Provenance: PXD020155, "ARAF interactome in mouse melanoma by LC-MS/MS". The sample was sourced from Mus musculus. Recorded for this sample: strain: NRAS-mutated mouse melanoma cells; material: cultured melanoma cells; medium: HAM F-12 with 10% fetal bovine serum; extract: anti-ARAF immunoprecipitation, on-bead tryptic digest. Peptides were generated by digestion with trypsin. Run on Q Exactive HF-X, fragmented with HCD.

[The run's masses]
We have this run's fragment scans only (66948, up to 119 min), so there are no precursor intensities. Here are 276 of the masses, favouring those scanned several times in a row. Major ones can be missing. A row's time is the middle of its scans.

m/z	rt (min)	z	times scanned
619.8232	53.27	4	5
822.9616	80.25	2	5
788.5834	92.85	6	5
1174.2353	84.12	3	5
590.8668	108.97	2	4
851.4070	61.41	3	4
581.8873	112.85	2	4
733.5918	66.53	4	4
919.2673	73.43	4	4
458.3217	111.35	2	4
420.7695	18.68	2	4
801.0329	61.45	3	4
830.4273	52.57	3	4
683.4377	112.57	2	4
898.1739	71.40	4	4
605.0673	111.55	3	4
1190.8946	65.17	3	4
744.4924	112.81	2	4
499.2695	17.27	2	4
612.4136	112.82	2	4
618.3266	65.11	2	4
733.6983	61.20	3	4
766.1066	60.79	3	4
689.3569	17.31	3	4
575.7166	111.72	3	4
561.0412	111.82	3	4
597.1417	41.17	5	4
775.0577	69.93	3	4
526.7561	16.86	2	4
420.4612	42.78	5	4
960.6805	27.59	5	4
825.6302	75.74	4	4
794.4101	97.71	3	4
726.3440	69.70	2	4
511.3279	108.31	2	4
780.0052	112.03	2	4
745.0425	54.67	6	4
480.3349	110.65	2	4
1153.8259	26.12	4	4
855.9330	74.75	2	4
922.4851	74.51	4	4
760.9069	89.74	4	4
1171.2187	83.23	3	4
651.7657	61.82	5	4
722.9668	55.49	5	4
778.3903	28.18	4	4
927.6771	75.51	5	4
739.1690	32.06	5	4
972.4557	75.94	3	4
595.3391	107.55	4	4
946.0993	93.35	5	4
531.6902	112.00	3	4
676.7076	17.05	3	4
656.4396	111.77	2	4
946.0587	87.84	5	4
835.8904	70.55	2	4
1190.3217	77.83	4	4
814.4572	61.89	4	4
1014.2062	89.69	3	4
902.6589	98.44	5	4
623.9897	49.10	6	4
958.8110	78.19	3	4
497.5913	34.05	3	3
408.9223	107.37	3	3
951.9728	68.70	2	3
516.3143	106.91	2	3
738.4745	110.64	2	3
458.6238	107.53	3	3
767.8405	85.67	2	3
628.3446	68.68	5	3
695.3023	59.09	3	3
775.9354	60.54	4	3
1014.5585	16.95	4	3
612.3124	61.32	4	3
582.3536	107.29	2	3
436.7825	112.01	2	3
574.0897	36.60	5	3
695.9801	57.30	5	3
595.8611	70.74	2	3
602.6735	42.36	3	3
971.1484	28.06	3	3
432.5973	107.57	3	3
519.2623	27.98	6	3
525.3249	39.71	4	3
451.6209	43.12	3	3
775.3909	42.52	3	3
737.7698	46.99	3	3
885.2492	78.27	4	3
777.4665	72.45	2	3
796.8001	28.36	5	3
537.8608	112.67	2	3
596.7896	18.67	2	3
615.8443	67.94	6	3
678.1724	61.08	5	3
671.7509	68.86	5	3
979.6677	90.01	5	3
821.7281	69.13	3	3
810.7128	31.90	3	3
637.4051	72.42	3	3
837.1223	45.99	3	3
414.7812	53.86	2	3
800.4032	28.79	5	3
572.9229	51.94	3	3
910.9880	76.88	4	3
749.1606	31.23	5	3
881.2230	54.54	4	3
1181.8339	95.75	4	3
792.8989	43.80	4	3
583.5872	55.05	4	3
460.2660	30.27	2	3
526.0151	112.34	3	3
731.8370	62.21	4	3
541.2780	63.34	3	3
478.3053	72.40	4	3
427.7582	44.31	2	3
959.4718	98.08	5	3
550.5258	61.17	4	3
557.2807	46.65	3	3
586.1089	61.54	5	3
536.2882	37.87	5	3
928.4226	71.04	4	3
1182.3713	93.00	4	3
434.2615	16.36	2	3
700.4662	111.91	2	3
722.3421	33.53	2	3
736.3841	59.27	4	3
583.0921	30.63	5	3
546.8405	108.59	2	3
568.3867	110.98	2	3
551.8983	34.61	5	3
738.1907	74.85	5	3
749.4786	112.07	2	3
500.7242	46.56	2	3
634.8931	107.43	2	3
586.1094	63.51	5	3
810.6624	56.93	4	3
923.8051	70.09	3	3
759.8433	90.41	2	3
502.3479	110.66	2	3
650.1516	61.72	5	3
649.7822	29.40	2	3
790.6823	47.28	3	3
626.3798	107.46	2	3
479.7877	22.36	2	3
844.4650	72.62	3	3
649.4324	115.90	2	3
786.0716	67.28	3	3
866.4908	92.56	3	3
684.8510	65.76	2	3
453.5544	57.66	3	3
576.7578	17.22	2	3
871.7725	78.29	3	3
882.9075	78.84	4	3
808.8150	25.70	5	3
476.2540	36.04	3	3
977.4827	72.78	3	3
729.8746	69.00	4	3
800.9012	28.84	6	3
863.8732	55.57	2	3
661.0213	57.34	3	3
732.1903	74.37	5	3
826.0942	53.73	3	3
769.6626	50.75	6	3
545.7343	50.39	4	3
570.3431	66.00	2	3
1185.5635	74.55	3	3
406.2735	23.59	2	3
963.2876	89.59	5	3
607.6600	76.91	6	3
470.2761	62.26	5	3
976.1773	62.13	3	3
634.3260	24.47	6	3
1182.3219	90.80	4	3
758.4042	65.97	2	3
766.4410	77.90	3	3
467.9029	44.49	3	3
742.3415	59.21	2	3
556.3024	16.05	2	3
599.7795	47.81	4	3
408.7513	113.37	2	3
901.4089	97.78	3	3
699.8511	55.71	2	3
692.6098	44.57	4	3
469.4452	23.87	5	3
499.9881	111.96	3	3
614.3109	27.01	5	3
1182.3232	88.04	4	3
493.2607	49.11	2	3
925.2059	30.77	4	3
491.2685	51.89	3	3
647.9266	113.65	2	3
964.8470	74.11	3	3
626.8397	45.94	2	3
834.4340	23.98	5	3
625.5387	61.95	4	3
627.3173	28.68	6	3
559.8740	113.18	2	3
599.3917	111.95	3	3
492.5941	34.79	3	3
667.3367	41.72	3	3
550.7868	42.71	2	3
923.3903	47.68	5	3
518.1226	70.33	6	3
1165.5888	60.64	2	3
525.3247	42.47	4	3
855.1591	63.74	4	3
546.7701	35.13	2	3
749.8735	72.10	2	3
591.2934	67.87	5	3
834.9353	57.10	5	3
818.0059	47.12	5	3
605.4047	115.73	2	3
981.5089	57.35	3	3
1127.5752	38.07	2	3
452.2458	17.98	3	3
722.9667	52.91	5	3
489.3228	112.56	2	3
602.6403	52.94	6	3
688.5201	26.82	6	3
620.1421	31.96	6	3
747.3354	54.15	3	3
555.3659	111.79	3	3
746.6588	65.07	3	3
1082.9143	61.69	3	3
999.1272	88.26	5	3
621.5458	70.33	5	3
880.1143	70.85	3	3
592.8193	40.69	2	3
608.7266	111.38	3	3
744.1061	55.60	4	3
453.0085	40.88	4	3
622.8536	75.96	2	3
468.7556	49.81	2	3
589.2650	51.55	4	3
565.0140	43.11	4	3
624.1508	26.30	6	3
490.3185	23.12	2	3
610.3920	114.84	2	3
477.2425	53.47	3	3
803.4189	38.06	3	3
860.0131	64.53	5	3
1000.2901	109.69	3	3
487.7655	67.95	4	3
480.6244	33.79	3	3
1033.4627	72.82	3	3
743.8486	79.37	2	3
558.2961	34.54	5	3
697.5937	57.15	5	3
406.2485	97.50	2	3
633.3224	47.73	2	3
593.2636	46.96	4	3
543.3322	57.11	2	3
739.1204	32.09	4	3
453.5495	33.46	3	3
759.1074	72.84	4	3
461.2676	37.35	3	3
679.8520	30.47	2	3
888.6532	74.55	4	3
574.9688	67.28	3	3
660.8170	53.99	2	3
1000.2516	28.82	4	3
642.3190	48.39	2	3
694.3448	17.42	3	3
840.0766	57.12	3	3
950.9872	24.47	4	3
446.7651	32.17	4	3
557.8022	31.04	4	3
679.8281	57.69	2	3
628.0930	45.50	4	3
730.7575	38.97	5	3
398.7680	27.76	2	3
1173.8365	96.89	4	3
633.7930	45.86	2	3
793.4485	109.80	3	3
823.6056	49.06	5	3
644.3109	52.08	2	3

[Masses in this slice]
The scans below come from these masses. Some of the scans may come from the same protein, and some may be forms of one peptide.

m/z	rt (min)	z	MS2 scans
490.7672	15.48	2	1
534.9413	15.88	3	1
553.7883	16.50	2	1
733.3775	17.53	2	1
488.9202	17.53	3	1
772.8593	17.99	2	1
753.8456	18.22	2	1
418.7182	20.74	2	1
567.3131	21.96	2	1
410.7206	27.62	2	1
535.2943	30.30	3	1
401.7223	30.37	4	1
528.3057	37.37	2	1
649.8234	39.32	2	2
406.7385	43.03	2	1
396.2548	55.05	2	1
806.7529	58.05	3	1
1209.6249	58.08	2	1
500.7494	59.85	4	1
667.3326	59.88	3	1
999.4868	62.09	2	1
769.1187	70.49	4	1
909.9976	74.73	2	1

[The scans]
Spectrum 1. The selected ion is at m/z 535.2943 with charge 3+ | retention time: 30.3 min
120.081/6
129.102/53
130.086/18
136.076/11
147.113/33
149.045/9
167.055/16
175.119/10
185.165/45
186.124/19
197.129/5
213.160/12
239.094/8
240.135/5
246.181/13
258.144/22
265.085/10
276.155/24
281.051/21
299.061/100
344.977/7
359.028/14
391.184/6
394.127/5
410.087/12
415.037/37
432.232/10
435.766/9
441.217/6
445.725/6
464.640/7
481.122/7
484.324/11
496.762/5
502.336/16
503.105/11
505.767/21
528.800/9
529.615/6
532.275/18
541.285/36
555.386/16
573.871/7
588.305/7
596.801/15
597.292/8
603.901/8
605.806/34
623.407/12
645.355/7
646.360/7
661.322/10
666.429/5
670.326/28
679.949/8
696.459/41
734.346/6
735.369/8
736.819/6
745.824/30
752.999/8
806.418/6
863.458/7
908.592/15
Peak annotations:
* 136.08 = imm Y
* 175.12 = y1
* 435.77 = y7++
* 445.73 = b7++
* 528.80 = y9++
* 529.62 = prec-NH3+++
* 734.35 = b6
Peptide: YLRDADRQVLAQR (probable)

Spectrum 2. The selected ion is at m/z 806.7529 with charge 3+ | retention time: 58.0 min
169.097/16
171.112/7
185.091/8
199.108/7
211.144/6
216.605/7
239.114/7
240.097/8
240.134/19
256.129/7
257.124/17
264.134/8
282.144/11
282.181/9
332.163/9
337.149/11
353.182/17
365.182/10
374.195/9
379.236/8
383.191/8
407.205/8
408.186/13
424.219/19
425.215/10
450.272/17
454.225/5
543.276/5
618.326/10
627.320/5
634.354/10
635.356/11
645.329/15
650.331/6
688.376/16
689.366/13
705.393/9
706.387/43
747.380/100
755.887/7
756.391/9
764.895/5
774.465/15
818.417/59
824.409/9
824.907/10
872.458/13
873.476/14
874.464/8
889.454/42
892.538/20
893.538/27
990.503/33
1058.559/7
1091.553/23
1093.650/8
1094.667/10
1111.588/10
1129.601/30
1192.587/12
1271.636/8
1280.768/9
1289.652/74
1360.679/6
Peak annotations:
* 169.10 = internal PA
* 171.11 = internal PT-CO
* 185.09 = internal PS
* 199.11 = internal PT
* 211.14 = internal PL
* 239.11 = b2-H2O
* 240.10 = b2-NH3
* 240.13 = internal PAA
* 256.13 = internal APS
* 257.12 = b2
* 264.13 = internal PSP-H2O
* 282.14 = internal PSP
* 282.18 = internal APL
* 337.15 = b3-NH3
* 353.18 = internal APSP
* 374.20 = y7++
* 379.24 = internal PAPL
* 407.21 = b4-H2O
* 408.19 = b4-NH3
* 424.22 = internal PSPAA
* 425.22 = b4
* 450.27 = internal PAPLA
* 543.28 = internal PTTTAA
* 618.33 = b6-NH3
* 635.36 = b6
* 645.33 = y13++
* 650.33 = y6
* 688.38 = b7-H2O
* 689.37 = b7-NH3
* 706.39 = b7
* 747.38 = y7
* 755.89 = y16-H2O++
* 756.39 = y16-H2O++ iso1
* 764.90 = y16++
* 818.42 = y8
* 872.46 = b9-H2O
* 889.45 = y9
* 990.50 = y10
* 1058.56 = b11
* 1091.55 = y11
* 1111.59 = b12-H2O
* 1129.60 = b12
* 1192.59 = y12
* 1271.64 = y13-H2O
* 1289.65 = y13
* 1360.68 = y14
Peptide: QQPAPLAPSPAAPTTTAAPTTMAAR (secure)

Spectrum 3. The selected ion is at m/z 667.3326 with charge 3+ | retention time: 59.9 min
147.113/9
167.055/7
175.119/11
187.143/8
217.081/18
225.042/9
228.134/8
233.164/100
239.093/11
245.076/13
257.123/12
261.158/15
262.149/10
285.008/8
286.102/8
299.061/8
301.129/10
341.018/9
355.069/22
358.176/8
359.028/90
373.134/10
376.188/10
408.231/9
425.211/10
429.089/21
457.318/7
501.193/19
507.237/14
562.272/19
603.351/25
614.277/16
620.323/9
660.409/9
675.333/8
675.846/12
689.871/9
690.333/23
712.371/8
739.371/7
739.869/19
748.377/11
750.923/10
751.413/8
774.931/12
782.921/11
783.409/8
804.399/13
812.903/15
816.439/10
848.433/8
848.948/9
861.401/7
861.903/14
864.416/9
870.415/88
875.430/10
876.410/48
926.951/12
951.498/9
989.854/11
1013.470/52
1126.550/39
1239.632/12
Peak annotations:
* 175.12 = y1
* 217.08 = internal DE-CO
* 233.16 = a2
* 245.08 = internal DE
* 257.12 = internal QQ
* 261.16 = b2
* 262.15 = y2
* 301.13 = internal HY
* 358.18 = b3-H2O
* 373.13 = internal DEQ
* 376.19 = b3
* 425.21 = y3
* 501.19 = internal DEQQ
* 507.24 = y7++
* 562.27 = y4
* 620.32 = y9++
* 675.85 = y10-NH3++
* 690.33 = y5
* 739.37 = y11-H2O++
* 739.87 = y11-NH3++
* 748.38 = y11++
* 804.40 = y12-NH3++
* 812.90 = y12++
* 861.40 = b13-NH3++
* 861.90 = y13-NH3++
* 870.42 = y13++
* 876.41 = y6
* 926.95 = y14++
* 1013.47 = y7
* 1126.55 = y8
* 1239.63 = y9
Peptide: FIDEQQILHWQHYSR (secure)

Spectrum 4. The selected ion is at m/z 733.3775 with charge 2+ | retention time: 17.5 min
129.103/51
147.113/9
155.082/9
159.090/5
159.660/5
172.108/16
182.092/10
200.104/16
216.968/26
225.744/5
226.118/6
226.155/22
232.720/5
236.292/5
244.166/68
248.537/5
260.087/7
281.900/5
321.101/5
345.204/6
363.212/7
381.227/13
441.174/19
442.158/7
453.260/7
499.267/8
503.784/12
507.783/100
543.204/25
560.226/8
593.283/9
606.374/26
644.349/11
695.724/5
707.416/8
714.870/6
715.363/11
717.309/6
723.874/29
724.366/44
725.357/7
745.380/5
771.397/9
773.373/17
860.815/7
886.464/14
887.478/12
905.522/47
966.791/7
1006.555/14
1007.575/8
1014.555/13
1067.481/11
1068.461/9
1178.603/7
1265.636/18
Peak annotations:
* 129.10 = y1-H2O
* 147.11 = y1
* 172.11 = a2
* 182.09 = b2-H2O
* 200.10 = b2
* 226.16 = y2-H2O
* 244.17 = y2
* 260.09 = internal SGD
* 363.21 = y3-H2O
* 381.23 = y3
* 441.17 = b5-H2O
* 442.16 = b5-NH3
* 453.26 = y8++
* 503.78 = y9++
* 543.20 = b6-NH3
* 560.23 = b6
* 606.37 = y5
* 707.42 = y6
* 723.87 = prec-H2O++
* 724.37 = prec-NH3++
* 905.52 = y8
* 1006.56 = y9
* 1067.48 = b11-NH3
* 1178.60 = y11
* 1265.64 = y12
Peptide: QASGDTPTTPKHPK picked at isotope +1 (secure)

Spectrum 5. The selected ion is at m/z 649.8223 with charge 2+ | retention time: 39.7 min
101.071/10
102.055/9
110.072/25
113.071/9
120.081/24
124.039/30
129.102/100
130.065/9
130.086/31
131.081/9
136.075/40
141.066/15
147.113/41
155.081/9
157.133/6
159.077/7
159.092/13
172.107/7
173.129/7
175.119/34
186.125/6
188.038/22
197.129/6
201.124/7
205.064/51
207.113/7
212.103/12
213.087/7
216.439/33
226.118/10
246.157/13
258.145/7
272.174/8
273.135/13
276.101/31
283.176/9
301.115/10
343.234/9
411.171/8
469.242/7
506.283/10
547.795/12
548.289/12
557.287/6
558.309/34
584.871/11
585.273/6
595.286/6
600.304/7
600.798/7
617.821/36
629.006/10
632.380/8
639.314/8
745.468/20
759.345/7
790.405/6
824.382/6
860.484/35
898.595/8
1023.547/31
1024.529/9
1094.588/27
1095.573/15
Peak annotations:
* 102.06 = imm E
* 129.10 = y1-H2O
* 130.09 = y1-NH3
* 136.08 = imm Y
* 141.07 = b2-CH4SO
* 147.11 = y1
* 205.06 = b2
* 212.10 = b3-CH4SO
* 258.15 = y2-H2O
* 276.10 = b3
* 547.80 = y9++
* 617.82 = prec-CH4SO++
* 860.48 = y7
* 1023.55 = y8
* 1094.59 = y9
Peptide: GM[+15.9949]AYDLSRIEK (secure)

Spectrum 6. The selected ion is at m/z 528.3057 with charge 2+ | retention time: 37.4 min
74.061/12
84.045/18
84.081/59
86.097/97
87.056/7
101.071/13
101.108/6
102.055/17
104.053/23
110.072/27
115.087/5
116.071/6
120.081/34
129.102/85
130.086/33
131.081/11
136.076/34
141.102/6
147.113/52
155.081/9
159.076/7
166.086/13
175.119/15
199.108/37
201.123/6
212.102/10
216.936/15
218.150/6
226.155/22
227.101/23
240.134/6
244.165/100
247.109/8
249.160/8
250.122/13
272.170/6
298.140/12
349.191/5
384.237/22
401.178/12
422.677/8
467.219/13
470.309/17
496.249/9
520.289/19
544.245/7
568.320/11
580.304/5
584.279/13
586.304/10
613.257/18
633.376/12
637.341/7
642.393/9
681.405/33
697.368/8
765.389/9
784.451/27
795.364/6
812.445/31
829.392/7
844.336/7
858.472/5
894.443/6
Peak annotations:
* 84.08 = imm K-NH3
* 86.10 = imm L/I
* 87.06 = imm N
* 101.11 = imm K
* 104.05 = imm M
* 129.10 = y1-H2O
* 130.09 = y1-NH3
* 147.11 = y1
* 226.16 = y2-H2O
* 244.17 = y2
* 470.31 = b4
* 586.30 = y5
* 681.41 = b6
* 784.45 = a7
* 812.45 = b7
Peptide: SRLLPNMPK (secure)

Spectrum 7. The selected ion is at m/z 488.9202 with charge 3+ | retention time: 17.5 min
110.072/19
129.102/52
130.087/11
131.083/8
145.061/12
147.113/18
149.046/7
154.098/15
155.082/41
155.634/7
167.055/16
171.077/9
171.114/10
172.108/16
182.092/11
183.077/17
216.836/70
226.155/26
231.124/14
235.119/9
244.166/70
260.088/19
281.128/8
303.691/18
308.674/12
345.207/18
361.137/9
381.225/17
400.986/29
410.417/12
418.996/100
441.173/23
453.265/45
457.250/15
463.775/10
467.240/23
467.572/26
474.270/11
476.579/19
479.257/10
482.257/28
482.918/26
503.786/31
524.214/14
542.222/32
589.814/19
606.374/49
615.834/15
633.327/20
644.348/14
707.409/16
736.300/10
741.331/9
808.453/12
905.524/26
Peak annotations:
* 110.07 = imm H
* 129.10 = y1-H2O
* 130.09 = y1-NH3
* 145.06 = internal SG
* 147.11 = y1
* 172.11 = a2
* 182.09 = b2-H2O
* 183.08 = b2-NH3
* 226.16 = y2-H2O
* 235.12 = internal HP
* 244.17 = y2
* 260.09 = internal SGD
* 303.69 = y5++
* 345.21 = y6-H2O++
* 361.14 = internal SGDT
* 381.23 = y3
* 441.17 = b5-H2O
* 453.27 = y8++
* 482.92 = prec-H2O+++
* 503.79 = y9++
* 542.22 = b6-H2O
* 589.81 = y11++
* 606.37 = y5
* 633.33 = y12++
* 905.52 = y8
Peptide: QASGDTPTTPKHPK (secure)

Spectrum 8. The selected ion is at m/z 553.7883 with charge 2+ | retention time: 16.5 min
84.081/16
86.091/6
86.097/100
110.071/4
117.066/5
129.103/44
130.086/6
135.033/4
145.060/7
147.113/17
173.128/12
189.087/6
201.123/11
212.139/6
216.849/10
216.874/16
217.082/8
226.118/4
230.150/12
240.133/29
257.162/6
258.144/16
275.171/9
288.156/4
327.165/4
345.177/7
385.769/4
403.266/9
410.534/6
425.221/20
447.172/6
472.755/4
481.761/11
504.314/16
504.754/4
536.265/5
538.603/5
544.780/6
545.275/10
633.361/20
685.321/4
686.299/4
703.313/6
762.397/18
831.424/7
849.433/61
Peak annotations:
* 84.08 = imm K-NH3
* 86.10 = imm L/I
* 117.07 = a2
* 129.10 = y1-H2O
* 130.09 = y1-NH3
* 145.06 = b2
* 147.11 = y1
* 173.13 = internal SI-CO
* 189.09 = internal SE-CO
* 201.12 = internal SI
* 217.08 = internal SE
* 230.15 = a3
* 240.13 = b3-H2O
* 257.16 = y2-H2O
* 258.14 = b3
* 275.17 = y2
* 288.16 = internal SIS
* 327.17 = b4-H2O
* 345.18 = b4
* 403.27 = y3
* 425.22 = y7++
* 447.17 = internal SEET
* 472.76 = y8-H2O++
* 481.76 = y8++
* 504.31 = y4
* 544.78 = prec-H2O++
* 545.28 = prec-NH3++
* 633.36 = y5
* 686.30 = b7-H2O
* 762.40 = y6
* 831.42 = y7-H2O
* 849.43 = y7
Peptide: GSISEETKQK (secure)

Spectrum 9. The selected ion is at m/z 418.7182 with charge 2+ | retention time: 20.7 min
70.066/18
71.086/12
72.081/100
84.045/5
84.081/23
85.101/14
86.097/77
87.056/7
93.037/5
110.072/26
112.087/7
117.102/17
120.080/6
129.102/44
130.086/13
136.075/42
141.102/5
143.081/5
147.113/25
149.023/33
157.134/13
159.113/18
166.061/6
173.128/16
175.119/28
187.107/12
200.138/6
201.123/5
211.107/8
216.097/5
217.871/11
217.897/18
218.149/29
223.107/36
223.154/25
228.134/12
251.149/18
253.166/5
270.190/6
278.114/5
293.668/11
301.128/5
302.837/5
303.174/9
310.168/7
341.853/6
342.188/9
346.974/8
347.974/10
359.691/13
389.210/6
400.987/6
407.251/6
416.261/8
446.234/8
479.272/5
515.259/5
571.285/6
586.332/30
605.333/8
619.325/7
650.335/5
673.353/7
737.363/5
Peak annotations:
* 72.08 = imm V
* 84.05 = imm Q-NH3
* 86.10 = imm L/I
* 112.09 = imm R-NH3
* 159.11 = a2
* 175.12 = y1
* 187.11 = b2
* 303.17 = y2
* 416.26 = y3
* 586.33 = y5-CH4SO
* 650.34 = y5
* 737.36 = y6
Peptide: VSSM[+15.9949]LQR (secure)

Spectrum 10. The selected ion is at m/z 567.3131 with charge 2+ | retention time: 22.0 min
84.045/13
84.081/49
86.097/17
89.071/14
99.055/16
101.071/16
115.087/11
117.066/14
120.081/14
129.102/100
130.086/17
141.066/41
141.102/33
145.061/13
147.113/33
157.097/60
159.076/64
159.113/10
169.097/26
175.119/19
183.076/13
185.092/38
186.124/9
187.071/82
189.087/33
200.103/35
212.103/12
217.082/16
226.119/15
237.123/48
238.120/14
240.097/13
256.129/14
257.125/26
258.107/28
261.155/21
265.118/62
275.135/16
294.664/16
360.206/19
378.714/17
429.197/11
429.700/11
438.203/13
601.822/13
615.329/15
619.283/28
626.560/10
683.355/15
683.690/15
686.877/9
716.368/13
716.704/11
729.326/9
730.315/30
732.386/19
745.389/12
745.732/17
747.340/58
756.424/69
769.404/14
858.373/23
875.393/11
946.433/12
Peak annotations:
* 84.05 = imm E-H2O
* 84.08 = imm K-NH3
* 86.10 = imm L/I
* 129.10 = y1-H2O
* 130.09 = y1-NH3
* 147.11 = y1
* 237.12 = a2
* 265.12 = b2
* 378.71 = y7++
* 756.42 = y7
Peptide: TYIPPKGETK (outside chance)

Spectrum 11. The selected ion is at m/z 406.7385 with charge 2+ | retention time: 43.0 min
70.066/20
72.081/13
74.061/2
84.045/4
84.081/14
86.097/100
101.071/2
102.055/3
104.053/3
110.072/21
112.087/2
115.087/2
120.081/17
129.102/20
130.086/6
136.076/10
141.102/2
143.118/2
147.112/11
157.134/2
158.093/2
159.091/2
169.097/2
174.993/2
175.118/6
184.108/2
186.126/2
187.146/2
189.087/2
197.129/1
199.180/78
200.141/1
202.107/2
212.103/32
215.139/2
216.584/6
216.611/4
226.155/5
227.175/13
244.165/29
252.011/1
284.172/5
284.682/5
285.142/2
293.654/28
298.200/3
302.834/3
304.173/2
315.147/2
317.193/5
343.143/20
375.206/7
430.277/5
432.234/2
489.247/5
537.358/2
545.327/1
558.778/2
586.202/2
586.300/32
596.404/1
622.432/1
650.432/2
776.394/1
Relative to scan 6, this peptide measures about 243.13 Da lighter. Shared peaks include scan 6's y1, y2 and y5. Shifted by that mass: scan 6's b4 to 227.18 (b2 here).
Peak annotations:
* 70.07 = imm P
* 84.08 = imm K-NH3
* 86.10 = imm L/I
* 104.05 = imm M
* 129.10 = y1-H2O
* 130.09 = y1-NH3
* 147.11 = y1
* 184.11 = internal PN-CO
* 199.18 = a2
* 212.10 = internal PN
* 226.16 = y2-H2O
* 227.18 = b2
* 244.17 = y2
* 285.14 = y5-NH3++
* 293.65 = y5++
* 343.14 = internal PNM
* 375.21 = y3
* 489.25 = y4
* 586.30 = y5
Peptide: LLPNMPK (secure)

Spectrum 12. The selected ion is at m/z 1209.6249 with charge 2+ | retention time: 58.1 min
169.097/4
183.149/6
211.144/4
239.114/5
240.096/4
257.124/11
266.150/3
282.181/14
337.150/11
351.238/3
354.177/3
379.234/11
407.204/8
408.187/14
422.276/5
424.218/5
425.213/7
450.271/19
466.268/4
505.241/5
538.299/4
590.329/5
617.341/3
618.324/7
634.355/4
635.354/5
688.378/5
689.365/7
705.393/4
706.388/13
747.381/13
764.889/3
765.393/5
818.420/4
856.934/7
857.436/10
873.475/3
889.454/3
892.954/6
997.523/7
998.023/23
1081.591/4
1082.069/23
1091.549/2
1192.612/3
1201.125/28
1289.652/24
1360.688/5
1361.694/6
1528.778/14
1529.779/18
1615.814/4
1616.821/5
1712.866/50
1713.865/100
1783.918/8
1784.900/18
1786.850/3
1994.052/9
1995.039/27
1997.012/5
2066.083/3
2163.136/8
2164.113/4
The same neutral mass as scan 2, at another charge and at about the same time. Shared peaks include scan 2's y7, y8, y9, y11, y12, y13, y14 and y16++.
Peak annotations:
* 169.10 = internal PA
* 183.15 = internal PL-CO
* 211.14 = internal PL
* 239.11 = b2-H2O
* 240.10 = b2-NH3
* 257.12 = b2
* 266.15 = internal PAP
* 282.18 = internal APL
* 337.15 = b3-NH3
* 354.18 = b3
* 379.23 = internal PAPL
* 407.20 = b4-H2O
* 408.19 = b4-NH3
* 424.22 = internal PSPAA
* 425.21 = b4
* 450.27 = internal PAPLA
* 466.27 = internal PLAPS
* 505.24 = b5-NH3
* 617.34 = b6-H2O
* 618.32 = b6-NH3
* 635.35 = b6
* 688.38 = b7-H2O
* 689.37 = b7-NH3
* 706.39 = b7
* 747.38 = y7
* 764.89 = y16++
* 765.39 = y16++ iso1
* 818.42 = y8
* 856.93 = y18++
* 857.44 = y18++ iso1
* 889.45 = y9
* 997.52 = y21++
* 1091.55 = y11
* 1192.61 = y12
* 1201.13 = prec-NH3++
* 1289.65 = y13
* 1360.69 = y14
* 1361.69 = y14 iso1
* 1528.78 = y16
* 1529.78 = b16
* 1615.81 = y17
* 1616.82 = y17 iso1
* 1712.87 = y18
* 1713.87 = y18 iso1
* 1783.92 = y19
* 1994.05 = y21
Peptide: QQPAPLAPSPAAPTTTAAPTTMAAR (secure)

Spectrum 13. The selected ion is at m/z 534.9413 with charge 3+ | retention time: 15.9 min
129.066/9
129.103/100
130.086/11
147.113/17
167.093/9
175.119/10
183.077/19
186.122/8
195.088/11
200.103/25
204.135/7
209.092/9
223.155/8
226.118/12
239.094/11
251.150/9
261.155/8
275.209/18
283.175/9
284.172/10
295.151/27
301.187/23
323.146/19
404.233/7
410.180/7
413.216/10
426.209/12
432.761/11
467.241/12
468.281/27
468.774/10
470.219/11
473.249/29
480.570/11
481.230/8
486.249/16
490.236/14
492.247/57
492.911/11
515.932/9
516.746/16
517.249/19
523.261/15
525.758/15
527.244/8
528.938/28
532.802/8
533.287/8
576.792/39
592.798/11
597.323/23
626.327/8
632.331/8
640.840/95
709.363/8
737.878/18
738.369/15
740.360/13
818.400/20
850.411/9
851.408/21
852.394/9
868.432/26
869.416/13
Peak annotations:
* 129.07 = b2
* 129.10 = y1-H2O
* 130.09 = y1-NH3
* 147.11 = y1
* 295.15 = a4
* 323.15 = b4
* 410.18 = b5
* 432.76 = y7++
* 468.28 = y8++
* 473.25 = y12+++
* 515.93 = y14+++
* 528.94 = prec-H2O+++
* 532.80 = y9++
* 597.32 = y10++
* 632.33 = y11-NH3++
* 640.84 = y11++
* 709.36 = y12++
* 737.88 = y13++
Peptide: GAGHSEEAPPRPNRK (secure)

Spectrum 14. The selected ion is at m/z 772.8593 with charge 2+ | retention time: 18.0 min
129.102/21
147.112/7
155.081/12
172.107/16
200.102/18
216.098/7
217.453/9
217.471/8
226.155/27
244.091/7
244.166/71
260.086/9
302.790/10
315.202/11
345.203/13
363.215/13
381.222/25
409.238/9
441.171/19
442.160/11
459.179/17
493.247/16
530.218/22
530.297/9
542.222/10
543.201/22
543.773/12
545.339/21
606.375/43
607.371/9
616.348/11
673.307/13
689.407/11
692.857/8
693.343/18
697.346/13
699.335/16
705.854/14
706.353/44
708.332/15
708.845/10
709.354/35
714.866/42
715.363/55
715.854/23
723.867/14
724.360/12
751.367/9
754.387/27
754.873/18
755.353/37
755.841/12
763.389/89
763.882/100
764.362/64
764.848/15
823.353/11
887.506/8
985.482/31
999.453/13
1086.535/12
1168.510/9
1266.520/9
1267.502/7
Relative to scan 7, the neutral mass is about 79.97 Da heavier. Recurring here: that scan's y1, y2, y3 and y5. Shifted by that mass, divided by the ion's charge: that scan's y8 to 985.48, y8++ to 493.25, y9++ to 543.77, y12++ to 673.31.
Peak annotations:
* 129.10 = y1-H2O
* 147.11 = y1
* 172.11 = a2
* 200.10 = b2
* 216.10 = internal ASG
* 226.16 = y2-H2O
* 244.17 = y2
* 260.09 = internal SGD
* 363.22 = y3-H2O
* 381.22 = y3
* 441.17 = b5-H2O
* 442.16 = b5-NH3
* 459.18 = b5
* 493.25 = y8++
* 542.22 = b6-H2O
* 543.20 = b6-NH3
* 543.77 = y9++
* 606.38 = y5
* 673.31 = y12++
* 689.41 = y6-H3PO4
* 723.87 = prec-H3PO4++
* 887.51 = y8-H3PO4
* 985.48 = y8
* 1086.54 = y9
Peptide: QASGDTPTT[+79.9663]PKHPK (probable)

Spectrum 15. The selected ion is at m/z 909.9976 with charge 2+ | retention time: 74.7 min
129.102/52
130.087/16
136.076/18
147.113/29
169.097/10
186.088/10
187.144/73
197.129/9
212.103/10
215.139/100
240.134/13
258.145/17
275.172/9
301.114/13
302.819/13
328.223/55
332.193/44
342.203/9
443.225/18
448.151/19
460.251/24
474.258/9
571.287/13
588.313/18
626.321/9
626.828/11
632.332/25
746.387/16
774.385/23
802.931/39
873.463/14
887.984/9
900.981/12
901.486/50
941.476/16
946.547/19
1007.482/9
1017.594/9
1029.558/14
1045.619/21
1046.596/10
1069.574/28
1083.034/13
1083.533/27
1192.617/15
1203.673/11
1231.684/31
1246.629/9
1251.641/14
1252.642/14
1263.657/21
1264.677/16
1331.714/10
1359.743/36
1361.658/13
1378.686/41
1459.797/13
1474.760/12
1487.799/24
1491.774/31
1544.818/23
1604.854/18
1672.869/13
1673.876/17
Peak annotations:
* 129.10 = y1-H2O
* 130.09 = y1-NH3
* 136.08 = imm Y
* 147.11 = y1
* 186.09 = internal QG
* 187.14 = a2
* 197.13 = b2-H2O
* 215.14 = b2
* 258.15 = y2-NH3
* 275.17 = y2
* 328.22 = b3
* 332.19 = y3
* 342.20 = internal LLD
* 443.23 = y4-NH3
* 460.25 = y4
* 571.29 = y5-NH3
* 588.31 = y5
* 632.33 = y10++
* 746.39 = y12++
* 774.39 = y6
* 802.93 = y13++
* 873.46 = y7
* 901.49 = prec-NH3++
* 1029.56 = y8
* 1192.62 = y9
* 1231.68 = b10
* 1246.63 = y10-NH3
* 1263.66 = y10
* 1359.74 = b11
* 1361.66 = y11-NH3
* 1378.69 = y11
* 1459.80 = a12
* 1487.80 = b12
* 1491.77 = y12
* 1544.82 = b13
* 1604.85 = y13
* 1672.87 = b14
* 1673.88 = b14 iso1
Peptide: TLLLDAYRVWQQGQK (secure)

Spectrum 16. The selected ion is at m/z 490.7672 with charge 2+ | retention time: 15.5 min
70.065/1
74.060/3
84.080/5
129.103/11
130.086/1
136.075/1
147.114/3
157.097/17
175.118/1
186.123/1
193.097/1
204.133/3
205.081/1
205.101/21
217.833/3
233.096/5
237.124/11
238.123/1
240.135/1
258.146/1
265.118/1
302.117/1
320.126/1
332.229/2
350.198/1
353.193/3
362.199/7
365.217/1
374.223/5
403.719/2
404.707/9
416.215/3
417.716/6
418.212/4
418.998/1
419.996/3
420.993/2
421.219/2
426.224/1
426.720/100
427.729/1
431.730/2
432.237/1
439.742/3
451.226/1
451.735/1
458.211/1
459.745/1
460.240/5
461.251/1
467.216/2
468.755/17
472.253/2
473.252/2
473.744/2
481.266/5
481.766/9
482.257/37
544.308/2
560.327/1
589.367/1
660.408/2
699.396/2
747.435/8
Peak annotations:
* 74.06 = a1
* 84.08 = imm K-NH3
* 129.10 = y1-H2O
* 130.09 = y1-NH3
* 147.11 = y1
* 186.12 = y2-H2O
* 204.13 = y2
* 205.10 = a2
* 233.10 = b2
* 302.12 = b3-H2O
* 320.13 = b3
* 332.23 = y3
* 365.22 = y7-H2O++
* 374.22 = y7++
* 439.74 = y8++
* 481.27 = prec-H2O++
* 481.77 = prec-H2O++ iso1
* 589.37 = y5
* 660.41 = y6
* 747.44 = y7
Peptide: TMSAKEKGK picked at isotope +1 (probable)

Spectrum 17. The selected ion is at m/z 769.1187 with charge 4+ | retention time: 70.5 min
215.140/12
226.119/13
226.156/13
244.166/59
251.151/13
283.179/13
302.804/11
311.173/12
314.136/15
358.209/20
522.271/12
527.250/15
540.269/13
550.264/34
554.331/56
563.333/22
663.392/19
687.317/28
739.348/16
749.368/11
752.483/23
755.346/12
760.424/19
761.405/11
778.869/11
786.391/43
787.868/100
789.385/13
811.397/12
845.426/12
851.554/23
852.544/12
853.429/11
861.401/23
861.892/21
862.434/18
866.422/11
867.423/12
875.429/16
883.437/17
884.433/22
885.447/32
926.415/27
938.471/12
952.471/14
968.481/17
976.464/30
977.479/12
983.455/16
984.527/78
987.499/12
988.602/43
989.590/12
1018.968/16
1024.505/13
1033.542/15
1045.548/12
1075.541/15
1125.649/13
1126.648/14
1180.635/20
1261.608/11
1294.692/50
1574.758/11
Peak annotations:
* 226.12 = y5+++
* 739.35 = y13++
* 778.87 = y14-H2O++
* 786.39 = y6-H2O
* 787.87 = y14++
* 861.40 = y15++
* 875.43 = y7
* 976.46 = y8
* 983.46 = y17++
* 1018.97 = y18++
* 1075.54 = y9
* 1261.61 = y11
* 1574.76 = y14
Peptide: VVVPAIEEAEADEFPTDGEVTAQEEDRK (probable)

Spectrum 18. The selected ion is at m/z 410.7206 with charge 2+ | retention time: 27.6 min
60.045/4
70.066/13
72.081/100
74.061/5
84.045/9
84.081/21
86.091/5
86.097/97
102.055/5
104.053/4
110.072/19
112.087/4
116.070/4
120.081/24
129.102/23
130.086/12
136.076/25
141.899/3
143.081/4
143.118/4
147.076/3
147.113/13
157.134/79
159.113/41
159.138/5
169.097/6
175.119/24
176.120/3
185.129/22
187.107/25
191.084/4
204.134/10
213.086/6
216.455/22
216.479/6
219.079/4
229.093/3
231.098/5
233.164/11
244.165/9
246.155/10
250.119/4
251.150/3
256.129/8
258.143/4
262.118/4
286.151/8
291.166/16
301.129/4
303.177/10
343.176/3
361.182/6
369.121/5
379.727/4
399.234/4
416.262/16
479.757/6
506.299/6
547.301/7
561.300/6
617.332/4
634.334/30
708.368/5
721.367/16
Relative to scan 9, the neutral mass is about 16.00 Da lighter. Recurring here: that scan's b2, y1, y2 and y3. Moved by the same mass: scan 9's y5 to 634.33, y6 to 721.37.
Peak annotations:
* 60.05 = imm S
* 72.08 = imm V
* 84.05 = imm Q-NH3
* 86.10 = imm L/I
* 104.05 = imm M
* 112.09 = imm R-NH3
* 159.11 = a2
* 169.10 = b2-H2O
* 175.12 = y1
* 176.12 = y1 iso1
* 187.11 = b2
* 191.08 = internal SM-CO
* 219.08 = internal SM
* 256.13 = b3-H2O
* 286.15 = y2-NH3
* 303.18 = y2
* 361.18 = y6++
* 399.23 = y3-NH3
* 416.26 = y3
* 547.30 = y4
* 634.33 = y5
* 721.37 = y6
Peptide: VSSMLQR (secure)

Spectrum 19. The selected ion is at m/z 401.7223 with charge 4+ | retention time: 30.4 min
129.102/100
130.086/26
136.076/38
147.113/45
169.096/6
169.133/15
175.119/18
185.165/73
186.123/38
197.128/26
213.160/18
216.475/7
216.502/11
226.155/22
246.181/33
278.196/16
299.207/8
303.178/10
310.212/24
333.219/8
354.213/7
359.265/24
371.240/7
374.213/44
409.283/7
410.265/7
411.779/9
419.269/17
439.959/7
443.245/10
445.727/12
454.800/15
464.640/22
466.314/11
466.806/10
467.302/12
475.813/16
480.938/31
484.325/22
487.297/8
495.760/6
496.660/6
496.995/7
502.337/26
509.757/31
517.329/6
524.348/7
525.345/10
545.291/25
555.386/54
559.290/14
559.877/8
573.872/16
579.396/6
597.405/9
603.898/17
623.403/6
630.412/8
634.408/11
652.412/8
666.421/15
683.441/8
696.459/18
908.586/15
Peak annotations:
* 136.08 = imm Y
* 175.12 = y1
* 303.18 = y2
* 374.21 = y3
* 443.25 = y11+++
* 445.73 = b7++
* 480.94 = y12+++
* 487.30 = y4
* 509.76 = b8++
* 559.29 = b9++
Peptide: YLRDADRQVLAQR (secure)

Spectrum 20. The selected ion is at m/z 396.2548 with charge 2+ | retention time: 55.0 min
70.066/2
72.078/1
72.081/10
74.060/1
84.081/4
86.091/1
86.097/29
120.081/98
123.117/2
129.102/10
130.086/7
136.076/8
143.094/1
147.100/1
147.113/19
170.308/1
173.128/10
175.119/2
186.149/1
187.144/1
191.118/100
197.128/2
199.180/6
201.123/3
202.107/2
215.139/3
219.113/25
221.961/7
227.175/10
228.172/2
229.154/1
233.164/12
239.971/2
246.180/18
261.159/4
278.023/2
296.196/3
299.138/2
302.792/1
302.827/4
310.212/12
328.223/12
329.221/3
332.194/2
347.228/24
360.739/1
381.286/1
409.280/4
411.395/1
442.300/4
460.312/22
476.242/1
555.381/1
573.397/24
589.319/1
Peak annotations:
* 72.08 = imm V
* 74.06 = imm T
* 84.08 = imm K-NH3
* 86.10 = imm L/I
* 120.08 = imm F
* 129.10 = y1-H2O
* 130.09 = y1-NH3
* 147.11 = y1
* 173.13 = internal TV-CO
* 187.14 = internal LT-CO
* 191.12 = a2
* 197.13 = internal LT-H2O
* 199.18 = internal IL-CO
* 201.12 = internal TV
* 215.14 = internal LT
* 219.11 = b2
* 227.18 = internal IL
* 228.17 = y2-H2O
* 229.15 = y2-NH3
* 233.16 = internal FI-CO
* 246.18 = y2
* 261.16 = internal FI
* 310.21 = internal ILT-H2O
* 328.22 = internal ILT
* 329.22 = y3-H2O
* 332.19 = b3
* 347.23 = y3
* 360.74 = y6++
* 442.30 = y4-H2O
* 460.31 = y4
* 555.38 = y5-H2O
* 573.40 = y5
Peptide: AFILTVK (secure)

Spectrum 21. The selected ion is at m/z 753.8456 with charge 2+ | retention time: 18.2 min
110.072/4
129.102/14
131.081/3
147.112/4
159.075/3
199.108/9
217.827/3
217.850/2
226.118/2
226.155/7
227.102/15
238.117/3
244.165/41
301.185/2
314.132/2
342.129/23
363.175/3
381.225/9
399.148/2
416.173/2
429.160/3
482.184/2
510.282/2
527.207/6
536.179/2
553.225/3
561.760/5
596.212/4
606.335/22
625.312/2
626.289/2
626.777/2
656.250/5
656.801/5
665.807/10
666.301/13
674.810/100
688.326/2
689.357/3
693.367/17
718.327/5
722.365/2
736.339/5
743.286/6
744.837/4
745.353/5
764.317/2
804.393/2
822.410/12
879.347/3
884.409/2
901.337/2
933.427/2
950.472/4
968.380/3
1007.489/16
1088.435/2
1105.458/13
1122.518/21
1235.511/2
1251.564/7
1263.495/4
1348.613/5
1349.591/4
Peak annotations:
* 110.07 = imm H
* 129.10 = y1-H2O
* 131.08 = a2
* 147.11 = y1
* 159.08 = b2
* 199.11 = internal PE-CO
* 226.12 = internal PQ
* 226.16 = y2-H2O
* 227.10 = internal PE
* 238.12 = b3-H2O
* 244.17 = y2
* 314.13 = internal SPE
* 342.13 = internal PED
* 363.18 = internal PQH
* 381.23 = y3
* 399.15 = internal PEDG
* 429.16 = internal SPED
* 482.18 = b5-H2O
* 527.21 = internal PEDGQ
* 561.76 = y10++
* 606.34 = y5
* 626.29 = y11++
* 656.25 = internal PEDGQE
* 665.81 = y12-H2O++
* 666.30 = y12-NH3++
* 674.81 = y12++
* 693.37 = y6
* 718.33 = y13++
* 744.84 = prec-H2O++
* 804.39 = y7-H2O
* 822.41 = y7
* 950.47 = y8
* 1007.49 = y9
* 1122.52 = y10
* 1251.56 = y11
* 1348.61 = y12
Peptide: ASPEDGQESPQHPK (secure)

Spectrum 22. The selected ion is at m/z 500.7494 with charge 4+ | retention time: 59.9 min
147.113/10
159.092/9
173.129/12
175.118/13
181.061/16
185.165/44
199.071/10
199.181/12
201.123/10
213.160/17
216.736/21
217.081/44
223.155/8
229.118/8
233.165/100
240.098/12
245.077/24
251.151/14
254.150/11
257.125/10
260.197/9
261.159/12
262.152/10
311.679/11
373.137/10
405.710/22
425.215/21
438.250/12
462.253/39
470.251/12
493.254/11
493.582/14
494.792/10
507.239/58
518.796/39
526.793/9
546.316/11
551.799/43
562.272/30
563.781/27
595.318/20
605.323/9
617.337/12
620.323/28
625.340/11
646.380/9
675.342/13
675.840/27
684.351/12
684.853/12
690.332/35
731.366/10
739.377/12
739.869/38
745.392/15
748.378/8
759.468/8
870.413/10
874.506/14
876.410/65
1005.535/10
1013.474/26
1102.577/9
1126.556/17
Same neutral mass as scan 3, in a different charge state and at about the same time. The peaks in common include that scan's y5, y6, y7, y7++, y8, y9++, y11++ and y13++.
Peak annotations:
* 159.09 = imm W
* 175.12 = y1
* 201.12 = internal ID-CO
* 217.08 = internal DE-CO
* 223.16 = internal LH-CO
* 229.12 = internal ID
* 233.17 = a2
* 245.08 = internal DE
* 251.15 = internal LH
* 257.13 = internal QQ
* 261.16 = b2
* 262.15 = y2
* 373.14 = internal DEQ
* 425.22 = y3
* 507.24 = y7++
* 562.27 = y4
* 563.78 = y8++
* 620.32 = y9++
* 675.34 = y10-H2O++
* 675.84 = y10-NH3++
* 684.35 = y10++
* 684.85 = y10++ iso1
* 690.33 = y5
* 739.38 = y11-H2O++
* 739.87 = y11-NH3++
* 748.38 = y11++
* 870.41 = y13++
* 876.41 = y6
* 1013.47 = y7
* 1126.56 = y8
Peptide: FIDEQQILHWQHYSR (secure)

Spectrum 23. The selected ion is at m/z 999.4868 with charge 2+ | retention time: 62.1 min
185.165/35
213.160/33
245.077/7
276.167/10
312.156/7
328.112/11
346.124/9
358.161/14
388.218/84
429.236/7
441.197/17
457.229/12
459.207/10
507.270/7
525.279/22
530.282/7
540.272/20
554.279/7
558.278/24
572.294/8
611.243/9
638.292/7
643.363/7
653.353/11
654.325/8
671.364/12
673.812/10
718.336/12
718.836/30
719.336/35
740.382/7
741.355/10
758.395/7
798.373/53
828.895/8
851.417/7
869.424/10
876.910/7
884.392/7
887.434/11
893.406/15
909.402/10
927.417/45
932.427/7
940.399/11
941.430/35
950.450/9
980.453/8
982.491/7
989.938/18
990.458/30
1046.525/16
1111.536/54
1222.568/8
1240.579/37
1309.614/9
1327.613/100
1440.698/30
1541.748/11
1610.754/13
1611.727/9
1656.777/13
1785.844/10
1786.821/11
Peak annotations:
* 185.17 = a2
* 213.16 = b2
* 245.08 = internal ED
* 328.11 = internal EDT-H2O
* 346.12 = internal EDT
* 358.16 = internal LED
* 388.22 = y4
* 429.24 = a4
* 457.23 = b4
* 459.21 = internal LEDT
* 507.27 = y5-H2O
* 525.28 = y5
* 530.28 = a5
* 540.27 = b5-H2O
* 558.28 = b5
* 643.36 = a6
* 653.35 = b6-H2O
* 654.33 = y6
* 671.36 = b6
* 740.38 = b7-H2O
* 741.36 = y7
* 758.40 = b7
* 798.37 = y8
* 828.90 = y16++
* 869.42 = b8-H2O
* 887.43 = b8
* 893.41 = y17++
* 909.40 = y9-H2O
* 927.42 = y9
* 941.43 = y18-NH3++
* 980.45 = y10-H2O
* 1111.54 = y11
* 1222.57 = y12-H2O
* 1240.58 = y12
* 1309.61 = y13-H2O
* 1327.61 = y13
* 1440.70 = y14
* 1541.75 = y15
* 1610.75 = b15
* 1656.78 = y16
Peptide: VLEDTLSELAEGSEHPGSK (secure)

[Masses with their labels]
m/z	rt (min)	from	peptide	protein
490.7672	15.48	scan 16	TMSAKEKGK picked at isotope +1	Hmgb1
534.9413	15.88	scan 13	GAGHSEEAPPRPNRK	Cabin1
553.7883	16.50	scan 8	GSISEETKQK	Cabin1
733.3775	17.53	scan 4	QASGDTPTTPKHPK picked at isotope +1	Cabin1
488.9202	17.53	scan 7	QASGDTPTTPKHPK	Cabin1
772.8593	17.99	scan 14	QASGDTPTT[+79.9663]PKHPK	Cabin1
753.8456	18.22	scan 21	ASPEDGQESPQHPK	Cabin1
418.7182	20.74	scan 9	VSSM[+15.9949]LQR	Cabin1
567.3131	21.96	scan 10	TYIPPKGETK (only a guess)	Hmgb1, if the peptide is right
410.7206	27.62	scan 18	VSSMLQR	Cabin1
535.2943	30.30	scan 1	YLRDADRQVLAQR	Cabin1
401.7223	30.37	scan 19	YLRDADRQVLAQR	Cabin1
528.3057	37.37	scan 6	SRLLPNMPK	Cabin1
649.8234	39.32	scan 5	GM[+15.9949]AYDLSRIEK	Cabin1
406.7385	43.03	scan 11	LLPNMPK	Cabin1
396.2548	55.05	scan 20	AFILTVK	Cabin1
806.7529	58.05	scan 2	QQPAPLAPSPAAPTTTAAPTTMAAR	Cabin1
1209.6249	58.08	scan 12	QQPAPLAPSPAAPTTTAAPTTMAAR	Cabin1
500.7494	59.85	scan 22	FIDEQQILHWQHYSR	Med31
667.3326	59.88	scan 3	FIDEQQILHWQHYSR	Med31
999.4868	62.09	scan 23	VLEDTLSELAEGSEHPGSK	Cabin1
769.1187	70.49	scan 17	VVVPAIEEAEADEFPTDGEVTAQEEDRK	Pes1
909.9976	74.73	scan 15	TLLLDAYRVWQQGQK	Cabin1

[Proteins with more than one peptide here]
- Scans 1, 2, 4, 5, 6, 7, 8, 9, 11, 12, 13, 14, 15, 18, 19, 20, 21 and 23: 13 peptides of Calcineurin-binding protein cabin-1 (Cabin1, G3X8Q1). These scans cover residues 1625-1631, 1639-1677, 1694-1707, 1808-1847, 1859-1884, 1920-1933, 2093-2101 and 2129-2138 of its 2187 residues.